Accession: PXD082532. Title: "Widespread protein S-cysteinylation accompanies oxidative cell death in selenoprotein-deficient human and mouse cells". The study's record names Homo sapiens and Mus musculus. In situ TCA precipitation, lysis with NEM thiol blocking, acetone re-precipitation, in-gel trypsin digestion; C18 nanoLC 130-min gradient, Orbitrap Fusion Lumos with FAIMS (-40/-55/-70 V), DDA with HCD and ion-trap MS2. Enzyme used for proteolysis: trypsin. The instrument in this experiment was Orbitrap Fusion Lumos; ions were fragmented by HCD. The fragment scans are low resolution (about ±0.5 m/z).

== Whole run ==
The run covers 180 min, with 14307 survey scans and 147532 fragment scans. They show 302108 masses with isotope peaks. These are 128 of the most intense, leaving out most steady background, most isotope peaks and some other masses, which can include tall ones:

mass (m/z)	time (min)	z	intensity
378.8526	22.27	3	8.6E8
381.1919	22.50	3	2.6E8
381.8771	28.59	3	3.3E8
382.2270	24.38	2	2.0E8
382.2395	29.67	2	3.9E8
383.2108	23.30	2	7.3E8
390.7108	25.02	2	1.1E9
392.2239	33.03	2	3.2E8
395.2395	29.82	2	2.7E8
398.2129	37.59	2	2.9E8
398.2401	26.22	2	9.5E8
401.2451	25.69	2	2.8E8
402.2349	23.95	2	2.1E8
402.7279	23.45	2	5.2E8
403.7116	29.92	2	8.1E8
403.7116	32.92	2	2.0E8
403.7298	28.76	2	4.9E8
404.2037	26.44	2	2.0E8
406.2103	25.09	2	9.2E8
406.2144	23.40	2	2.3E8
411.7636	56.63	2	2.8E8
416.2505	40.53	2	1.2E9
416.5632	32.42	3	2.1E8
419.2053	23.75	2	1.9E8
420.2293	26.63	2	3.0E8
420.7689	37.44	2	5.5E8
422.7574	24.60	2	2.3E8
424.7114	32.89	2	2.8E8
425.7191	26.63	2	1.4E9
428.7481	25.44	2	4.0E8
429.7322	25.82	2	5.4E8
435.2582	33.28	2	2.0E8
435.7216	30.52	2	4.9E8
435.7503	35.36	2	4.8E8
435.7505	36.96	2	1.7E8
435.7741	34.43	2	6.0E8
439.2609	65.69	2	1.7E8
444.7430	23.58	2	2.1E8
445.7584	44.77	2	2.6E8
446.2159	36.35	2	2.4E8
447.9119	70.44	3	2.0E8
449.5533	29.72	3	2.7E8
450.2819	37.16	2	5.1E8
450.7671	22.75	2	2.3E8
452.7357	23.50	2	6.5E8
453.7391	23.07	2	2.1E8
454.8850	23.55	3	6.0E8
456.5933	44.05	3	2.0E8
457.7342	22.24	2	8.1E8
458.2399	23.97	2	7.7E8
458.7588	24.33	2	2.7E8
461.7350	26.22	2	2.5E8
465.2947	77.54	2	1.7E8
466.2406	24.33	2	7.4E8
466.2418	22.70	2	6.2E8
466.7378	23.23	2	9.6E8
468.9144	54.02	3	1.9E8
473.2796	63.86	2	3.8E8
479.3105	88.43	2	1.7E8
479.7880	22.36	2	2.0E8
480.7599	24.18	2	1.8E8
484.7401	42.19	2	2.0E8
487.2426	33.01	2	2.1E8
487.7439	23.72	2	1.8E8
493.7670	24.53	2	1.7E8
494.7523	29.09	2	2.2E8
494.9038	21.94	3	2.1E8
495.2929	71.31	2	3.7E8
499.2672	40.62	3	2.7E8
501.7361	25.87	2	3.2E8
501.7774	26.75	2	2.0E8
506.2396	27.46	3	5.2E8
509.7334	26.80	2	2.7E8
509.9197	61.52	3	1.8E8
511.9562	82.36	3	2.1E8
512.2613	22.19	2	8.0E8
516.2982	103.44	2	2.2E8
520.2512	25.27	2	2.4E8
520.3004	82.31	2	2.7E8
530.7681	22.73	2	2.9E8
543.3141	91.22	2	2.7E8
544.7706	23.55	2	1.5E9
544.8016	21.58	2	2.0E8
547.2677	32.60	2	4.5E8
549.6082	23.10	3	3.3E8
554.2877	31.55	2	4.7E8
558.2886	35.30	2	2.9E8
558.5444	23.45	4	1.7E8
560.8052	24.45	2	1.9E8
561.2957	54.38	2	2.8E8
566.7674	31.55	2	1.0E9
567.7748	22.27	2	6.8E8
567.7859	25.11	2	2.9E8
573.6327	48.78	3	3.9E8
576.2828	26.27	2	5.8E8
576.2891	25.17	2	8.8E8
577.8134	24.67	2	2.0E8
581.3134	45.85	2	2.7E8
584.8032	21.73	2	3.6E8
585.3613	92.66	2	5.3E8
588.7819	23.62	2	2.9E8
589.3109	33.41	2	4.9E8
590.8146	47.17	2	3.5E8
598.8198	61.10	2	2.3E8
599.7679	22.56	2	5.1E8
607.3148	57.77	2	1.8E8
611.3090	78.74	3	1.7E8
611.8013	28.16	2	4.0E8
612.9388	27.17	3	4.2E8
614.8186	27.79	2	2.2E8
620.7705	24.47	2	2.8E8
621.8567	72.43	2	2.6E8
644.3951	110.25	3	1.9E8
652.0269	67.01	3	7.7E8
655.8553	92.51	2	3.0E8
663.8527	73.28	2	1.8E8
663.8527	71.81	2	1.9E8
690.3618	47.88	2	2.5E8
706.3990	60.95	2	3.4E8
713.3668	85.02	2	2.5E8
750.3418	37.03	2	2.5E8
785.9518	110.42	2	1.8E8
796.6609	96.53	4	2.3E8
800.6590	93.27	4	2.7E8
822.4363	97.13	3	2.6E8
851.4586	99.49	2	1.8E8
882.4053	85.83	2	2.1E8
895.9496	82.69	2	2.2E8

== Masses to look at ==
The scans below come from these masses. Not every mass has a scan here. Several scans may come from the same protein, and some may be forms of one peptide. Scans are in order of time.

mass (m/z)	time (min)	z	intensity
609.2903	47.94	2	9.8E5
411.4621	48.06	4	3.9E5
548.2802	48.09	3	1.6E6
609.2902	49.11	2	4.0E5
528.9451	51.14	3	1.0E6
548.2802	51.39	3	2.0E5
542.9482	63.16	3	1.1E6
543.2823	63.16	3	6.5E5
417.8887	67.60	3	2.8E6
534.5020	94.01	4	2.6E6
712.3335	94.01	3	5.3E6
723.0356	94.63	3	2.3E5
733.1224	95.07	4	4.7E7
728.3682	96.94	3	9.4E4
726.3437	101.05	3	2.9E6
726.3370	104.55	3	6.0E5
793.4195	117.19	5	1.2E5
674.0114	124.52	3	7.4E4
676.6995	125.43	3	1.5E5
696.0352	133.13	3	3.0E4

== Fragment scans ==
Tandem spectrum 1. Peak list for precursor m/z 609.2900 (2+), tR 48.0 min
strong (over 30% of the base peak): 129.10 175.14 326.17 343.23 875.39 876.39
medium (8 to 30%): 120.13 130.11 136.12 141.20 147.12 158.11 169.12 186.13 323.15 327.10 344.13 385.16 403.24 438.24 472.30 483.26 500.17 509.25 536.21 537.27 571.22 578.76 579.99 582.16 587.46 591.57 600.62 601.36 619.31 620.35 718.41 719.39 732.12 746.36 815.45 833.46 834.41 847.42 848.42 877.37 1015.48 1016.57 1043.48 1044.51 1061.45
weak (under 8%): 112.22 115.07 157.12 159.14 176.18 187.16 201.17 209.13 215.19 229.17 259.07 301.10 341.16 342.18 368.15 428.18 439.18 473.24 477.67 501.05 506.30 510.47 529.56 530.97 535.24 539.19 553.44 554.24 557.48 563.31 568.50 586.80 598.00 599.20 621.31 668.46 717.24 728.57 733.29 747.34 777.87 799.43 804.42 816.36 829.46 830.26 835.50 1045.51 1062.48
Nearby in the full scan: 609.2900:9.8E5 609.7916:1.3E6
Peaks accounted for: F immonium 120.13, y1-H2O 157.12, y1-NH3 158.11, y1 175.14, a1 201.17, y2-NH3 229.17, y3-NH3 326.17, y3 343.23, b2-NH3 368.15, b2 385.16, b6++ 438.24, y4 472.30, y4 13C 473.24, b3-NH3 483.26, b3 500.17, b3 13C 501.05, b4-NH3 582.16, b4 599.20, y5-H2O 601.36, y5 619.31, y5 13C 620.35, y6 718.41, y6 13C 719.39, b5 746.36, b5 13C 747.34, y7-H2O 815.45, y7 833.46, y7 13C 834.41, a6 847.42, b6 875.39, b6 13C 876.39, a8 1015.48, b8 1043.48
Matches: {"C[Nethylmaleimide]RDVFEPAR": "very high"}

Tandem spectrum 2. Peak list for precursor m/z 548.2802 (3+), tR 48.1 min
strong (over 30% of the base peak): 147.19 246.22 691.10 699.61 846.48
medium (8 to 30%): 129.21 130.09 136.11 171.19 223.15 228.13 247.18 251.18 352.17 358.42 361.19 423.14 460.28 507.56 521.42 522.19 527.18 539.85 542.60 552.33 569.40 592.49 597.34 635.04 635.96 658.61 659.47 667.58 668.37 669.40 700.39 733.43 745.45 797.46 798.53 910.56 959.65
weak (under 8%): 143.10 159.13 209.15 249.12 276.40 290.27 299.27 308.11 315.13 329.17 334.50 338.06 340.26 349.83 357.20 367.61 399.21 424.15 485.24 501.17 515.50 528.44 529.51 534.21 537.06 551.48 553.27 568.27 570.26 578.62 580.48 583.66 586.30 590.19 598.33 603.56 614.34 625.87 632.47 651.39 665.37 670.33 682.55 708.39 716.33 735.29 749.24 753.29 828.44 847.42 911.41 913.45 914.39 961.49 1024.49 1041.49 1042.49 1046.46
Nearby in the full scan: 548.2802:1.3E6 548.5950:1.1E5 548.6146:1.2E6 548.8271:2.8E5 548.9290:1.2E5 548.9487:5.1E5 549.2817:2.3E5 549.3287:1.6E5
Peaks accounted for: y1-H2O 129.21, y1-NH3 130.09, y1 147.19, W immonium 159.13, b1 171.19, y2-H2O 228.13, y2 246.22, b2-NH3 340.26, b2 357.20, y3 361.19, y7++ 399.21, y4 460.28, b3 485.24, y9++ 529.51, precursor-H2O+++ 542.60, b4-NH3 569.40, b4-NH3 13C 570.26, b4 586.30, b9++ 592.49, y5 597.34, y5 13C 598.33, y11-H2O++ 635.04, y6 668.37, b11++ 699.61, b5-NH3 716.33, b5 733.43, y7 797.46, y7 13C 798.53, b6-H2O 828.44, b6 846.48, b6 13C 847.42, y8 910.56, y8 13C 911.41, b8 1046.46
Matches: {"[Acetyl]-KWQTM[Oxidation]IEAHVDVK": "high"}

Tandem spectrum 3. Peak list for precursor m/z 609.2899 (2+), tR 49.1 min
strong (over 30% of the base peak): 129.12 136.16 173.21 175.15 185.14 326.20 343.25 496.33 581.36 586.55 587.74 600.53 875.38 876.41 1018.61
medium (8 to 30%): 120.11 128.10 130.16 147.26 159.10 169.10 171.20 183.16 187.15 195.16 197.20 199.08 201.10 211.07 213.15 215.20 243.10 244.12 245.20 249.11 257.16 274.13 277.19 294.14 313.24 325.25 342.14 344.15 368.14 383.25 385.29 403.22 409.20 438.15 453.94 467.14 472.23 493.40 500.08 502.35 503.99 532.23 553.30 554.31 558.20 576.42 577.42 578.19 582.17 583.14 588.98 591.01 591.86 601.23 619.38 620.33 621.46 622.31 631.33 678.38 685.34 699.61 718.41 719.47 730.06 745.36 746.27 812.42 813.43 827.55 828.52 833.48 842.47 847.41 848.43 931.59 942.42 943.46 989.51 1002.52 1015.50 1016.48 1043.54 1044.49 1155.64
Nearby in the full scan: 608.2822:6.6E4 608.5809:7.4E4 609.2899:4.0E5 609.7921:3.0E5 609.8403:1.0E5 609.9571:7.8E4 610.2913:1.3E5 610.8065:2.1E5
The same precursor as scan 1. Recurring here: scan 1's b3, b6, b8, y1, y3, y5, y6 and y7.
Peaks accounted for: F immonium 120.11, y1 175.15, a1 201.10, y3-H2O 325.25, y3 343.25, b2-NH3 368.14, b2 385.29, y4 or a3 472.23, b3 500.08, b4-H2O 581.36, b4-H2O 13C 582.17, precursor-H2O++ 600.53, y5 619.38, y6 718.41, y6 13C 719.47, y7 833.48, b6 875.38, b6 13C 876.41, y8 989.51, b8 1043.54
Matches: {"C[Nethylmaleimide]RDVFEPAR": "very high"}

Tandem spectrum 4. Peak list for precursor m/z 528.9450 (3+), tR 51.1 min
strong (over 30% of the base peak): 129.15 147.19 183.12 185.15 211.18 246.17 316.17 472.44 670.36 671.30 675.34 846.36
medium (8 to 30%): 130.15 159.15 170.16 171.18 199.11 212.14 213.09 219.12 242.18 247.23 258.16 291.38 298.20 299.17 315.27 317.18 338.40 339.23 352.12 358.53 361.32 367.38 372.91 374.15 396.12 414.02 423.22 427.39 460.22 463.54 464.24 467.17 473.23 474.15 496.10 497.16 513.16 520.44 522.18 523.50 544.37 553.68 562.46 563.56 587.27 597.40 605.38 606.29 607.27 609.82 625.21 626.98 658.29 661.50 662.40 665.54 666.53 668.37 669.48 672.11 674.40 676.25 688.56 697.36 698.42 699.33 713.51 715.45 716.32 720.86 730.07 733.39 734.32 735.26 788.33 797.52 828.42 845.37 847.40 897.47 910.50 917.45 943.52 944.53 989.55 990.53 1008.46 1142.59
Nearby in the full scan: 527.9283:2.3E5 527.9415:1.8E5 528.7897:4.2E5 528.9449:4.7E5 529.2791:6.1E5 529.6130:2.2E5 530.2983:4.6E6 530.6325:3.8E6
Relative to scan 2, the neutral mass is about 58.01 Da lighter. Shared peaks include scan 2's y1, y2, y3, y4, y5, y6, y7 and y8. Moved by the same mass, divided by the ion's charge: scan 2's b5 to 675.34, b6 to 788.33, b11++ to 670.36.
Peaks accounted for: y1-H2O 129.15, y1 147.19, W immonium 159.15, y2 246.17, b2 315.27, b5++ 338.40, y3 361.32, y4 460.22, b4 544.37, y5 597.40, y6 668.37, b11++ 670.36, b5 675.34, b5 13C 676.25, b6 788.33, y7 797.52, y8 910.50, b7 917.45, y10 1142.59
Matches: {"KWQTMIEAHVDVK": "very high"}

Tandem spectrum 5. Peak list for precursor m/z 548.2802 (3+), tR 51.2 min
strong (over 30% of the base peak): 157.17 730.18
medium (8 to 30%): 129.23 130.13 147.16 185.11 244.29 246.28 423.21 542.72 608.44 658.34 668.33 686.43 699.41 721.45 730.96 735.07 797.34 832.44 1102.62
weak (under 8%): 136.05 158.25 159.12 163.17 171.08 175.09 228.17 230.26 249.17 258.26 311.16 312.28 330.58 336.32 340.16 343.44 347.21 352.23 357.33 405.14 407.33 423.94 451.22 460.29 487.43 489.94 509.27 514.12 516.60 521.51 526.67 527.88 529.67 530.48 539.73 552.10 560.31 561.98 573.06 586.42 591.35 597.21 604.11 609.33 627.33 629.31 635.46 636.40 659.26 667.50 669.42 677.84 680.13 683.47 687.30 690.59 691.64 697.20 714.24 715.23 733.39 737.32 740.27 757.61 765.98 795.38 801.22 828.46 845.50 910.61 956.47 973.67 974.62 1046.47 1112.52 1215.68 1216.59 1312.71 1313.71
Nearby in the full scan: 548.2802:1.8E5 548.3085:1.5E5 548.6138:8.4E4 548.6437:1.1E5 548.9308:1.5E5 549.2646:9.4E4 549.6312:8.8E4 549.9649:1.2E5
The same precursor as scan 2, but 3 min later. Recurring here: scan 2's b11++, y1, y2, y4, y5, y6, y7 and y8.
Peaks accounted for: y1-H2O 129.23, y1 147.16, b1 171.08, y2 246.28, b2 357.33, y4 460.29, precursor-H2O+++ 542.72, b4 586.42, y5 597.21, y6 668.33, y6 13C 669.42, b11++ 699.41, b5 733.39, y7 797.34, y8 910.61, b8 1046.47
Matches: {"[Acetyl]-KWQTM[Oxidation]IEAHVDVK": "moderate", "K[Acetyl]WQTM[Oxidation]IEAHVDVK": "very low"}
Same sequence; the site is what is uncertain.

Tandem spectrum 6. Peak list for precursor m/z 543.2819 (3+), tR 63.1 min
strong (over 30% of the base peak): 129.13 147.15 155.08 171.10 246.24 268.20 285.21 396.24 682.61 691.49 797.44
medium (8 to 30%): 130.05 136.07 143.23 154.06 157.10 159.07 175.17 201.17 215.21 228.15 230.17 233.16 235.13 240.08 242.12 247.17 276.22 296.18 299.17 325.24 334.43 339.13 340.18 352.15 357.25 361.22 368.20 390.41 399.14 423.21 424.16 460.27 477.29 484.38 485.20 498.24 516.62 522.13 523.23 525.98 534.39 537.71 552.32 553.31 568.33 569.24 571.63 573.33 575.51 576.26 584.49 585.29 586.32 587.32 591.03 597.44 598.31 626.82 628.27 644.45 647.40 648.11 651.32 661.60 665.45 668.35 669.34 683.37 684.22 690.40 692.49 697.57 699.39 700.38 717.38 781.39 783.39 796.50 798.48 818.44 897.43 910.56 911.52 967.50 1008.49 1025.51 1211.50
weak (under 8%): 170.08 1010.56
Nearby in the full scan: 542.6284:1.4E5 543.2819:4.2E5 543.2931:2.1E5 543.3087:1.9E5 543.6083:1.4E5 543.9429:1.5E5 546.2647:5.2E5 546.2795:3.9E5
Relative to scan 4, this peptide measures about 43.01 Da heavier. The peaks in common include that scan's y1, y2, y3, y4, y5, y6, y7 and y8.
Peaks accounted for: y1-H2O 129.13, y1 147.15, W immonium 159.07, y2-H2O 228.15, y2 246.24, b2-H2O 340.18, y3 361.22, y4 460.27, y5 597.44, y6 668.35, y6 13C 669.34, a5 690.40, y7 797.44, y7 13C 798.48, y8 910.56, y8 13C 911.52
Matches: {"[Carbamyl]-KWQTMIEAHVDVK": "moderate", "K[Carbamyl]WQTMIEAHVDVK": "very low"}
Same sequence; the site is what is uncertain.

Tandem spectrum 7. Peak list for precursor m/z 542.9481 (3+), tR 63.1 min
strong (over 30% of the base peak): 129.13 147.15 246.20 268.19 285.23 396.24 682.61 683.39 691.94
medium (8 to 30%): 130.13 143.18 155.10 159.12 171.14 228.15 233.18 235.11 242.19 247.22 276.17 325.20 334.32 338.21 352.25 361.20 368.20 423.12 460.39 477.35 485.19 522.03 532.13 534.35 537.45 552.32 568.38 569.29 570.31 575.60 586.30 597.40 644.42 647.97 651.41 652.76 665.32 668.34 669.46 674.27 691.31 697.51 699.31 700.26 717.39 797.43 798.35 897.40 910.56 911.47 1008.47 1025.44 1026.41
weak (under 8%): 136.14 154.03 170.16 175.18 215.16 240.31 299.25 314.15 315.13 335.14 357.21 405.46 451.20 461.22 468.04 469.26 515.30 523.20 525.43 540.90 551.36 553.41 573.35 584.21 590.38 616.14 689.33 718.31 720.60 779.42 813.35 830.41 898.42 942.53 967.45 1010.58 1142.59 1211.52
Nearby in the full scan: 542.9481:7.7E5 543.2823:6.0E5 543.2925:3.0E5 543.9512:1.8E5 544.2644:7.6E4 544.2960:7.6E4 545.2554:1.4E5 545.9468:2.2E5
Against scan 2, this peptide measures about 16.00 Da lighter. The peaks in common include scan 2's y1, y2, y3, y4, y5, y6, y7 and y8. Shifted by that mass, divided by the ion's charge: that scan's b1 to 155.10, b5 to 717.39, b6 to 830.41, b11++ to 691.31.
Peaks accounted for: y1-H2O 129.13, y1 147.15, b1 155.10, W immonium 159.12, b2++ 171.14, y2-H2O 228.15, b3++ 235.11, y2 246.20, y5++ 299.25, y3 361.20, b3-H2O 451.20, y4 460.39, b4-H2O 552.32, b4-H2O 13C 553.41, y5 597.40, y6-NH3 651.41, y6 668.34, b11-H2O++ 682.61, a5 689.33, b11++ 691.31, b5-H2O 699.31, b5 717.39, b5 13C 718.31, y7-H2O 779.42, y7 797.43, y7 13C 798.35, b6 830.41, y8 910.56, y8 13C 911.47
Matches: {"[Delta:H(2)C(2)]-KWQTM[Oxidation]IEAHVDVK": "high"}

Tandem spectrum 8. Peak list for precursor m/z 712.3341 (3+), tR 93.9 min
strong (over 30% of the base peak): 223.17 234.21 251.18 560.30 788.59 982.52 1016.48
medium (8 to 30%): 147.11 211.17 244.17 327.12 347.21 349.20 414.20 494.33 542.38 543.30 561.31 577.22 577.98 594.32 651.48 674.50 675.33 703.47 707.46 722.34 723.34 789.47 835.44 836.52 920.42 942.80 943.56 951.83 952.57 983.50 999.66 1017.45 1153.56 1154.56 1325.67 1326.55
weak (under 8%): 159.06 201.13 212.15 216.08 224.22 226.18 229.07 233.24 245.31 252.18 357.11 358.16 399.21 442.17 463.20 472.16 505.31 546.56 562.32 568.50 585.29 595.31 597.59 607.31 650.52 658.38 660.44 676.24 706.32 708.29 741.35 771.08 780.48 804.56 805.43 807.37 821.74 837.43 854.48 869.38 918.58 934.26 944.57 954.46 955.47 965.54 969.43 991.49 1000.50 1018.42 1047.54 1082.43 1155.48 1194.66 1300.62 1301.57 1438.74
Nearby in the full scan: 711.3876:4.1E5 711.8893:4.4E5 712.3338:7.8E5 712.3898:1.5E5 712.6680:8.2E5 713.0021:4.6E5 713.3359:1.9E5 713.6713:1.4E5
Peaks accounted for: y1 147.11, a2 223.17, b2-H2O 233.24, y2 234.21, b2 251.18, b3-H2O 347.21, y3 349.20, y4 463.20, b4 494.33, y5-NH3 543.30, y5 560.30, y5 13C 561.31, y9++ 577.22, b5 607.31, b10++ 674.50, y6 675.33, y6 13C 676.24, y11++ 707.46, b6 722.34, b12++ 788.59, b7 835.44, b7 13C 836.52, b15++ 951.83, b8-NH3 965.54, b8 982.52, b8 13C 983.50, y16++ 999.66, y8 1016.48, y8 13C 1017.45, y9 1153.56, y9 13C 1154.56, y10 1300.62, y10 13C 1301.57
Matches: {"HLNEIDLFHC[Nethylmaleimide]IDPNDSK": "very high"}

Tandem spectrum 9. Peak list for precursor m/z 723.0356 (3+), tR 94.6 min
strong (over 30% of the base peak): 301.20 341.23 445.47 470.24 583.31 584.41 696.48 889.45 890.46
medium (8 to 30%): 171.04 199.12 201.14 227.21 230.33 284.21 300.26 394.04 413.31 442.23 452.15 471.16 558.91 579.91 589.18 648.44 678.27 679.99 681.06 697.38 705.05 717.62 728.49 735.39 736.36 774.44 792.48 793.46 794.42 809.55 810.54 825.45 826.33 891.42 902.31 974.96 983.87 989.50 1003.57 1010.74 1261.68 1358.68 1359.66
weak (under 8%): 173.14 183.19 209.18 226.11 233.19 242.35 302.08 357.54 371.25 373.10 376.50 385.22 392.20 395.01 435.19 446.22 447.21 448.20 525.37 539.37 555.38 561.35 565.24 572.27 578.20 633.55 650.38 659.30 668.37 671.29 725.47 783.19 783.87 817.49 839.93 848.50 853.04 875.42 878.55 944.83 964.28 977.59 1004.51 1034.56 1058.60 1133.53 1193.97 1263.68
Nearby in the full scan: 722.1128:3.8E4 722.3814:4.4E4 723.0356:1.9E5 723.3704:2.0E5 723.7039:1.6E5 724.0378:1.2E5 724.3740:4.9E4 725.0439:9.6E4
Peaks accounted for: b2 171.04, b3 284.21, y3 301.20, b4 341.23, a5 442.23, y9++ 445.47, b5-H2O 452.15, b5 470.24, b5 13C 471.16, y5 561.35, b6-H2O 565.24, b6 583.31, b6 13C 584.41, y6 648.44, a7 668.37, y13++ 679.99, b7 696.48, b7 13C 697.38, y7 735.39, y8-H2O 774.44, y8 792.48, b8 809.55, a9 878.55, y9 889.45, y9 13C 890.46, y12 1261.68, y13 1358.68, y13 13C 1359.66
Matches: {"[Delta:H(2)C(2)]-SGLGELILPENEPGSSIM[Oxidation]PGK": "high"}

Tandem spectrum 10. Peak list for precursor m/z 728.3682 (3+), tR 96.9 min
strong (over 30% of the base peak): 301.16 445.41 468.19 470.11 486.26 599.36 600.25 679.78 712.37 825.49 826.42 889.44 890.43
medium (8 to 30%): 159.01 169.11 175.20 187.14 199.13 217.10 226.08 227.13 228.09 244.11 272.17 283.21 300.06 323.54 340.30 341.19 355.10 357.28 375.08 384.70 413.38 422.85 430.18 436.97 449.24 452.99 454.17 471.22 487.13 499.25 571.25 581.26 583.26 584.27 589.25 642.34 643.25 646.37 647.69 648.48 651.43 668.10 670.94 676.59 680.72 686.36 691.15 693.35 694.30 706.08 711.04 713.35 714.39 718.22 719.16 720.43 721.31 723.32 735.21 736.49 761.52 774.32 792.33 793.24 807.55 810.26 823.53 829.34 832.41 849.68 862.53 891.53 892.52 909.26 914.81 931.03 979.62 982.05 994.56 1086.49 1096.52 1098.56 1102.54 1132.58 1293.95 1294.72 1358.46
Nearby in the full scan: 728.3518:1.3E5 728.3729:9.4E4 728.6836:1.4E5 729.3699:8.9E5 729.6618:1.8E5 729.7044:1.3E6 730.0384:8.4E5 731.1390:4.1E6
Against scan 9, this peptide measures about 16.00 Da heavier. The peaks in common include that scan's y3, y8, y9, y9++ and y13++. Shifted by that mass: scan 9's b3 to 300.06, b5 to 486.26, b6 to 599.36, b7 to 712.37, b8 to 825.49.
Peaks accounted for: b2-H2O 169.11, b2 or y2-NH3 187.14, a3 272.17, y3-H2O 283.21, b3 300.06, y3 301.16, y4-H2O 430.18, y9++ 445.41, b5-H2O 468.19, b5 486.26, b5 13C 487.13, b6-H2O 581.26, b11++ 583.26, b6 599.36, b6 13C 600.25, y13++ 679.78, b7 712.37, b7 13C 713.35, y14++ 736.49, y8 792.33, y8 13C 793.24, b8 825.49, y16++ 849.68, y9 889.44, y9 13C 890.43, y11 1132.58, b12 1294.72
Matches: {"[Acetyl]-SGLGELILPENEPGSSIM[Oxidation]PGK": "high"}

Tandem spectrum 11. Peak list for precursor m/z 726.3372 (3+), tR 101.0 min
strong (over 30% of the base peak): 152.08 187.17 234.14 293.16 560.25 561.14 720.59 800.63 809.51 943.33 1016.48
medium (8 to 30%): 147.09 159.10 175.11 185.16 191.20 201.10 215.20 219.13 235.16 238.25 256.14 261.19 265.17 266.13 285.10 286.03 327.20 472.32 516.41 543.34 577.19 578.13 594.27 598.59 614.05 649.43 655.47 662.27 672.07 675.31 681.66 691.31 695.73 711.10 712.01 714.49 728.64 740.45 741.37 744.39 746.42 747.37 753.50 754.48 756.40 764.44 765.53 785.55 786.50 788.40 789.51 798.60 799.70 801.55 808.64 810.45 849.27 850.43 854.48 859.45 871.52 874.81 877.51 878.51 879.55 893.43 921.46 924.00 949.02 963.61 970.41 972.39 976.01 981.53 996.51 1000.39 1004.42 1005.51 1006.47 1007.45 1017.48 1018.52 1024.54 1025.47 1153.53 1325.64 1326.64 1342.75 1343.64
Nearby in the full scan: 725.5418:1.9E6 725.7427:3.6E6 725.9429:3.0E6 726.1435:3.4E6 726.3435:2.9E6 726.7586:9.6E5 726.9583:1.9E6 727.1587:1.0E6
Peaks accounted for: y1 147.09, a1 152.08, y3++ 175.11, y2 234.14, a2 265.17, b2 293.16, y5 560.25, y5 13C 561.14, y9++ 577.19, b5 649.43, y6 675.31, precursor-H2O+++ 720.59, b6 764.44, y7 788.40, b12-H2O++ 800.63, b12++ 809.51, b7-H2O 859.45, y15++ 943.33, b15-H2O++ 963.61, b15++ 972.39, b8-H2O 1006.47, y8 1016.48, y8 13C 1017.48, b8 1024.54, b8 13C 1025.47, y9 1153.53
Matches: {"[Acetyl]-HLNEIDLFHC[Nethylmaleimide]IDPNDSK": "very low"}

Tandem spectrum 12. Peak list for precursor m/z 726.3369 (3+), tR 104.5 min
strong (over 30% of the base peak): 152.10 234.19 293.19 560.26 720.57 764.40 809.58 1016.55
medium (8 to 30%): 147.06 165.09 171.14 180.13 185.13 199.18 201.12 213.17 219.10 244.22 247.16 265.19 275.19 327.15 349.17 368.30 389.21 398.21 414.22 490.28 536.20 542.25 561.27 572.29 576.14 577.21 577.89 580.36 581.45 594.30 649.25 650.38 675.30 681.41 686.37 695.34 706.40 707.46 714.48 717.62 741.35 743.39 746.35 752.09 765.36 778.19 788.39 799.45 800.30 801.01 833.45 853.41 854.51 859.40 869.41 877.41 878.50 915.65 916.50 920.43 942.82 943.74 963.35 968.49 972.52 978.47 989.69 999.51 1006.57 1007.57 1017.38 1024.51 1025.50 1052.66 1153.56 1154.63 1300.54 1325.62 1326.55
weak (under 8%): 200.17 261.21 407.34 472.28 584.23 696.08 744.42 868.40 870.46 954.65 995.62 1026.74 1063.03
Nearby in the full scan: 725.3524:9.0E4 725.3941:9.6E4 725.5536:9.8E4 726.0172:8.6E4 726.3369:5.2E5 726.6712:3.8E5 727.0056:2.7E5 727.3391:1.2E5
Against scan 8, the neutral mass is about 42.01 Da heavier. The peaks in common include that scan's y3, y5, y6, y9, y9++, y10, y11++ and y16++. Moved by the same mass, divided by the ion's charge: that scan's b2 to 293.19, b4 to 536.20, b6 to 764.40, b8 to 1024.51, b10++ to 695.34.
Peaks accounted for: y1 147.06, a1 152.10, b1 180.13, y2 234.19, a2 265.19, b2-H2O 275.19, b2 293.19, y3 349.17, b3-H2O 389.21, b3 407.34, y11+++ 472.28, b4 536.20, y5 560.26, y5 13C 561.27, y9++ 577.21, b9++ 581.45, y6 675.30, b10-H2O++ 686.37, b10++ 695.34, y11++ 707.46, precursor-H2O+++ 720.57, b6-H2O 746.35, b11++ 752.09, b6 764.40, b6 13C 765.36, y7 788.39, b12++ 809.58, b15++ 972.52, y16++ 999.51, b8-H2O 1006.57, b8-H2O 13C 1007.57, b8 1024.51, b8 13C 1025.50, y9 1153.56, y9 13C 1154.63, y10 1300.54
Matches: {"[Acetyl]-HLNEIDLFHC[Nethylmaleimide]IDPNDSK": "moderate"}

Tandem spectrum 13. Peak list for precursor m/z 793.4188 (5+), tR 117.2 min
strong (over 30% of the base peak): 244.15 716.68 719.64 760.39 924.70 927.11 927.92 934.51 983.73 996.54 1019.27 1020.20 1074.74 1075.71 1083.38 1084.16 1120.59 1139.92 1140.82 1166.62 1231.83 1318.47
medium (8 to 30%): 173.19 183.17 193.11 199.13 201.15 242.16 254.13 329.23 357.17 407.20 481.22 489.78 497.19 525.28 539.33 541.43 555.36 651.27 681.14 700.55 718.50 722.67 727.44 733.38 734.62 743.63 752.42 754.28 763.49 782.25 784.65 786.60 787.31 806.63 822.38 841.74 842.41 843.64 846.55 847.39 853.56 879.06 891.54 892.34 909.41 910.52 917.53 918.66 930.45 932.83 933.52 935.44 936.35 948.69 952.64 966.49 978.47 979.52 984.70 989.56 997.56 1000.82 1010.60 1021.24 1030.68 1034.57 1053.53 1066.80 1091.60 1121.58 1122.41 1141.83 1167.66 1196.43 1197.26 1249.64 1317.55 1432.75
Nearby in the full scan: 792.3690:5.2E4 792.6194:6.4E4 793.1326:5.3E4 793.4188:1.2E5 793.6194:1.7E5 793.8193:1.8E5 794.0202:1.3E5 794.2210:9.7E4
Peaks accounted for: a2 173.19, b2-H2O 183.17, b2 201.15, a3 244.15, b3-H2O 254.13, y3 407.20, b11++ 555.36, y6 760.39, b8 822.38, y7 847.39, b9-H2O or y16++ 891.54, b9 909.41, y17++ 927.11, y8 934.51, y8 13C 935.44, y18++ 983.73, b10 996.54, b10 13C 997.56, y19++ 1019.27, y20++ 1083.38, b22++ or b11-H2O 1091.60, y10 1120.59, y10 13C 1121.58, y21++ 1139.92, b12 1166.62, b12 13C 1167.66, y22++ 1196.43, y23++ 1231.83, y13 1432.75
Matches: {"LSAQLTHASSLGYN[Deamidated]GAILQALAVHLALQGESSSEHFLK": "moderate"}

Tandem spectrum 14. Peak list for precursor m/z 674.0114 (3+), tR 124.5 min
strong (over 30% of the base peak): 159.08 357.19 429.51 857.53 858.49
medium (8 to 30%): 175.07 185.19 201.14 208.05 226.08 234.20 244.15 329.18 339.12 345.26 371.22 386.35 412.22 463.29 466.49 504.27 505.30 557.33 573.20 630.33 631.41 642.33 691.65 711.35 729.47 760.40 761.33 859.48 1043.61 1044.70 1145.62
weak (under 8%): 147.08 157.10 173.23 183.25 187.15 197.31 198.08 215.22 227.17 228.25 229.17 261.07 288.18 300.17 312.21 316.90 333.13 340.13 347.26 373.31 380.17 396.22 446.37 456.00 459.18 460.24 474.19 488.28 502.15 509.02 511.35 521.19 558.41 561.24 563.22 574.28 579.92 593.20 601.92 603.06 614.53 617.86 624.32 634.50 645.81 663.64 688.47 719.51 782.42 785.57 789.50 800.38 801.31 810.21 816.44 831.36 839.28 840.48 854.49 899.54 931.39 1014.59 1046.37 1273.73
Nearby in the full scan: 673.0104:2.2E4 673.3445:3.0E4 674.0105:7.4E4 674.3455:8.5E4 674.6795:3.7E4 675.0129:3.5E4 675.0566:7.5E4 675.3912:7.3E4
Peaks accounted for: y1 147.08, b1 157.10, W immonium 159.08, b2-H2O 226.08, y2 234.20, b2 244.15, a3 329.18, b3-H2O 339.12, y3 347.26, b3 357.19, y7++ 429.51, y4 446.37, b4 504.27, y5-NH3 557.33, b5 561.24, y9++ or b10-H2O++ 573.20, b6-H2O 630.33, b6-H2O 13C 631.41, b7-H2O 729.47, y6 760.40, y6 13C 761.33, y7 857.53, y7 13C 858.49, y8 1043.61, y8 13C 1044.70, y10 1273.73
Matches: {"[Acetyl]-NSLFGSVETWPWQVLSK": "high"}

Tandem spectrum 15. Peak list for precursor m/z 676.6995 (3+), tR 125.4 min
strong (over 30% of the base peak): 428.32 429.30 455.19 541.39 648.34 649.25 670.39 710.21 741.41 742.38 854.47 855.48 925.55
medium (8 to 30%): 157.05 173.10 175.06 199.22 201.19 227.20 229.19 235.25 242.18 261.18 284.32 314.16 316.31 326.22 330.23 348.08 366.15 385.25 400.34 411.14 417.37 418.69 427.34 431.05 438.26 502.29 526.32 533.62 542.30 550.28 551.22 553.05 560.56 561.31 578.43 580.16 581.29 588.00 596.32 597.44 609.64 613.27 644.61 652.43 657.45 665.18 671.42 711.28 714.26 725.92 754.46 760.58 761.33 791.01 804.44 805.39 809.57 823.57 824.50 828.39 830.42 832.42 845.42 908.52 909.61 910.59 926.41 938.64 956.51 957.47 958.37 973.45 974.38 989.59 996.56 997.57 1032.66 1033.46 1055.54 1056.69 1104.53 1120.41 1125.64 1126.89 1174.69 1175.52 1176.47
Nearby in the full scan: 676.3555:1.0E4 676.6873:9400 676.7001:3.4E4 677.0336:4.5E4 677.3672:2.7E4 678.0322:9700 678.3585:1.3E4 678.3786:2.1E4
Peaks accounted for: y1 175.06, y3-NH3 314.16, b3 366.15, y4 428.32, y4 13C 429.30, y5 541.39, y5 13C 542.30, b11++ 588.00, b12++ 644.61, y6 670.39, y6 13C 671.42, y14++ 725.92, y7 741.41, b7 804.44, y8 854.47, y8 13C 855.48, y9 925.55, y9 13C 926.41, y10 996.56, y10 13C 997.57, y11 1125.64
Matches: {"FSMVLPEVEAALAEIPGVR": "very high"}

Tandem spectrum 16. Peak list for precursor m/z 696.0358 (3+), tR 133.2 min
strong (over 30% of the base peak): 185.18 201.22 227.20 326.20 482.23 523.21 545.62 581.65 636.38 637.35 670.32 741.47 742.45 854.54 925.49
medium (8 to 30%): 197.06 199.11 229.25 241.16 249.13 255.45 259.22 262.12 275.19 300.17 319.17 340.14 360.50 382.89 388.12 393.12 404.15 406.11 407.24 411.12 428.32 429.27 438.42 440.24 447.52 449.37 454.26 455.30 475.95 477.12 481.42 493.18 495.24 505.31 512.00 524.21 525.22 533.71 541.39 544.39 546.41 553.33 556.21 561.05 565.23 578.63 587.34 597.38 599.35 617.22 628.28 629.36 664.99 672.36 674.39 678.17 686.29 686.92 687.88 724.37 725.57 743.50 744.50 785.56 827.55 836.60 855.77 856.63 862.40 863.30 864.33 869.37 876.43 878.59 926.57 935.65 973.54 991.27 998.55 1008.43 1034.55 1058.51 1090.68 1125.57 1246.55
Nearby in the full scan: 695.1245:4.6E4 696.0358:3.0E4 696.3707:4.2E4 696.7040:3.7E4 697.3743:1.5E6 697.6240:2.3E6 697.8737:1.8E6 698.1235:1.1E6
Relative to scan 15, the neutral mass is about 58.01 Da heavier. Shared peaks include scan 15's y4, y5, y6, y7, y8, y9 and y11. Shifted by that mass: scan 15's b7 to 862.40.
Peaks accounted for: a2 249.13, b3-H2O 406.11, y4 428.32, a4 495.24, b4 523.21, y5 541.39, b9++ 545.62, b10++ 581.65, b5 636.38, y6 670.32, y7-NH3 724.37, y7 741.47, y7 13C 742.45, y8 854.54, b7 862.40, b16++ 878.59, y9 925.49, y9 13C 926.57, y11 1125.57
Matches: {"[Acetyl]-FSM[Oxidation]VLPEVEAALAEIPGVR": "moderate"}

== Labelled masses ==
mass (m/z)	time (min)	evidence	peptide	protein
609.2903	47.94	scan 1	C[Nethylmaleimide]RDVFEPAR	ADPRS
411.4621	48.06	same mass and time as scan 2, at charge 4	[Acetyl]-KWQTM[Oxidation]IEAHVDVK	RPS3A
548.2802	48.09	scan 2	[Acetyl]-KWQTM[Oxidation]IEAHVDVK	RPS3A
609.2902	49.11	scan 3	C[Nethylmaleimide]RDVFEPAR	ADPRS
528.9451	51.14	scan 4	KWQTMIEAHVDVK	RPS3A
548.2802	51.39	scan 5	[Acetyl]-KWQTM[Oxidation]IEAHVDVK (site uncertain)	RPS3A
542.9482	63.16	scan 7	[Delta:H(2)C(2)]-KWQTM[Oxidation]IEAHVDVK	RPS3A
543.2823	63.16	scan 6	[Carbamyl]-KWQTMIEAHVDVK (site uncertain)	RPS3A
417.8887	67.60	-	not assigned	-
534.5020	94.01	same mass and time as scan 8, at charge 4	HLNEIDLFHC[Nethylmaleimide]IDPNDSK	PTGES3
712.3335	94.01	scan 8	HLNEIDLFHC[Nethylmaleimide]IDPNDSK	PTGES3
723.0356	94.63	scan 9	[Delta:H(2)C(2)]-SGLGELILPENEPGSSIM[Oxidation]PGK	FH
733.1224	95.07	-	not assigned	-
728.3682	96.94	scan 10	[Acetyl]-SGLGELILPENEPGSSIM[Oxidation]PGK	FH
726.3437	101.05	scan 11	[Acetyl]-HLNEIDLFHC[Nethylmaleimide]IDPNDSK (only a guess)	PTGES3, if the peptide is right
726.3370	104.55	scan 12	[Acetyl]-HLNEIDLFHC[Nethylmaleimide]IDPNDSK (uncertain)	PTGES3, if the peptide is right
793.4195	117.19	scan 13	LSAQLTHASSLGYN[Deamidated]GAILQALAVHLALQGESSSEHFLK (uncertain)	ADPRS, if the peptide is right
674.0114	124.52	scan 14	[Acetyl]-NSLFGSVETWPWQVLSK	HEBP1
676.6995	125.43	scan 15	FSMVLPEVEAALAEIPGVR	ISOC1
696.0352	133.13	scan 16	[Acetyl]-FSM[Oxidation]VLPEVEAALAEIPGVR (uncertain)	ISOC1, if the peptide is right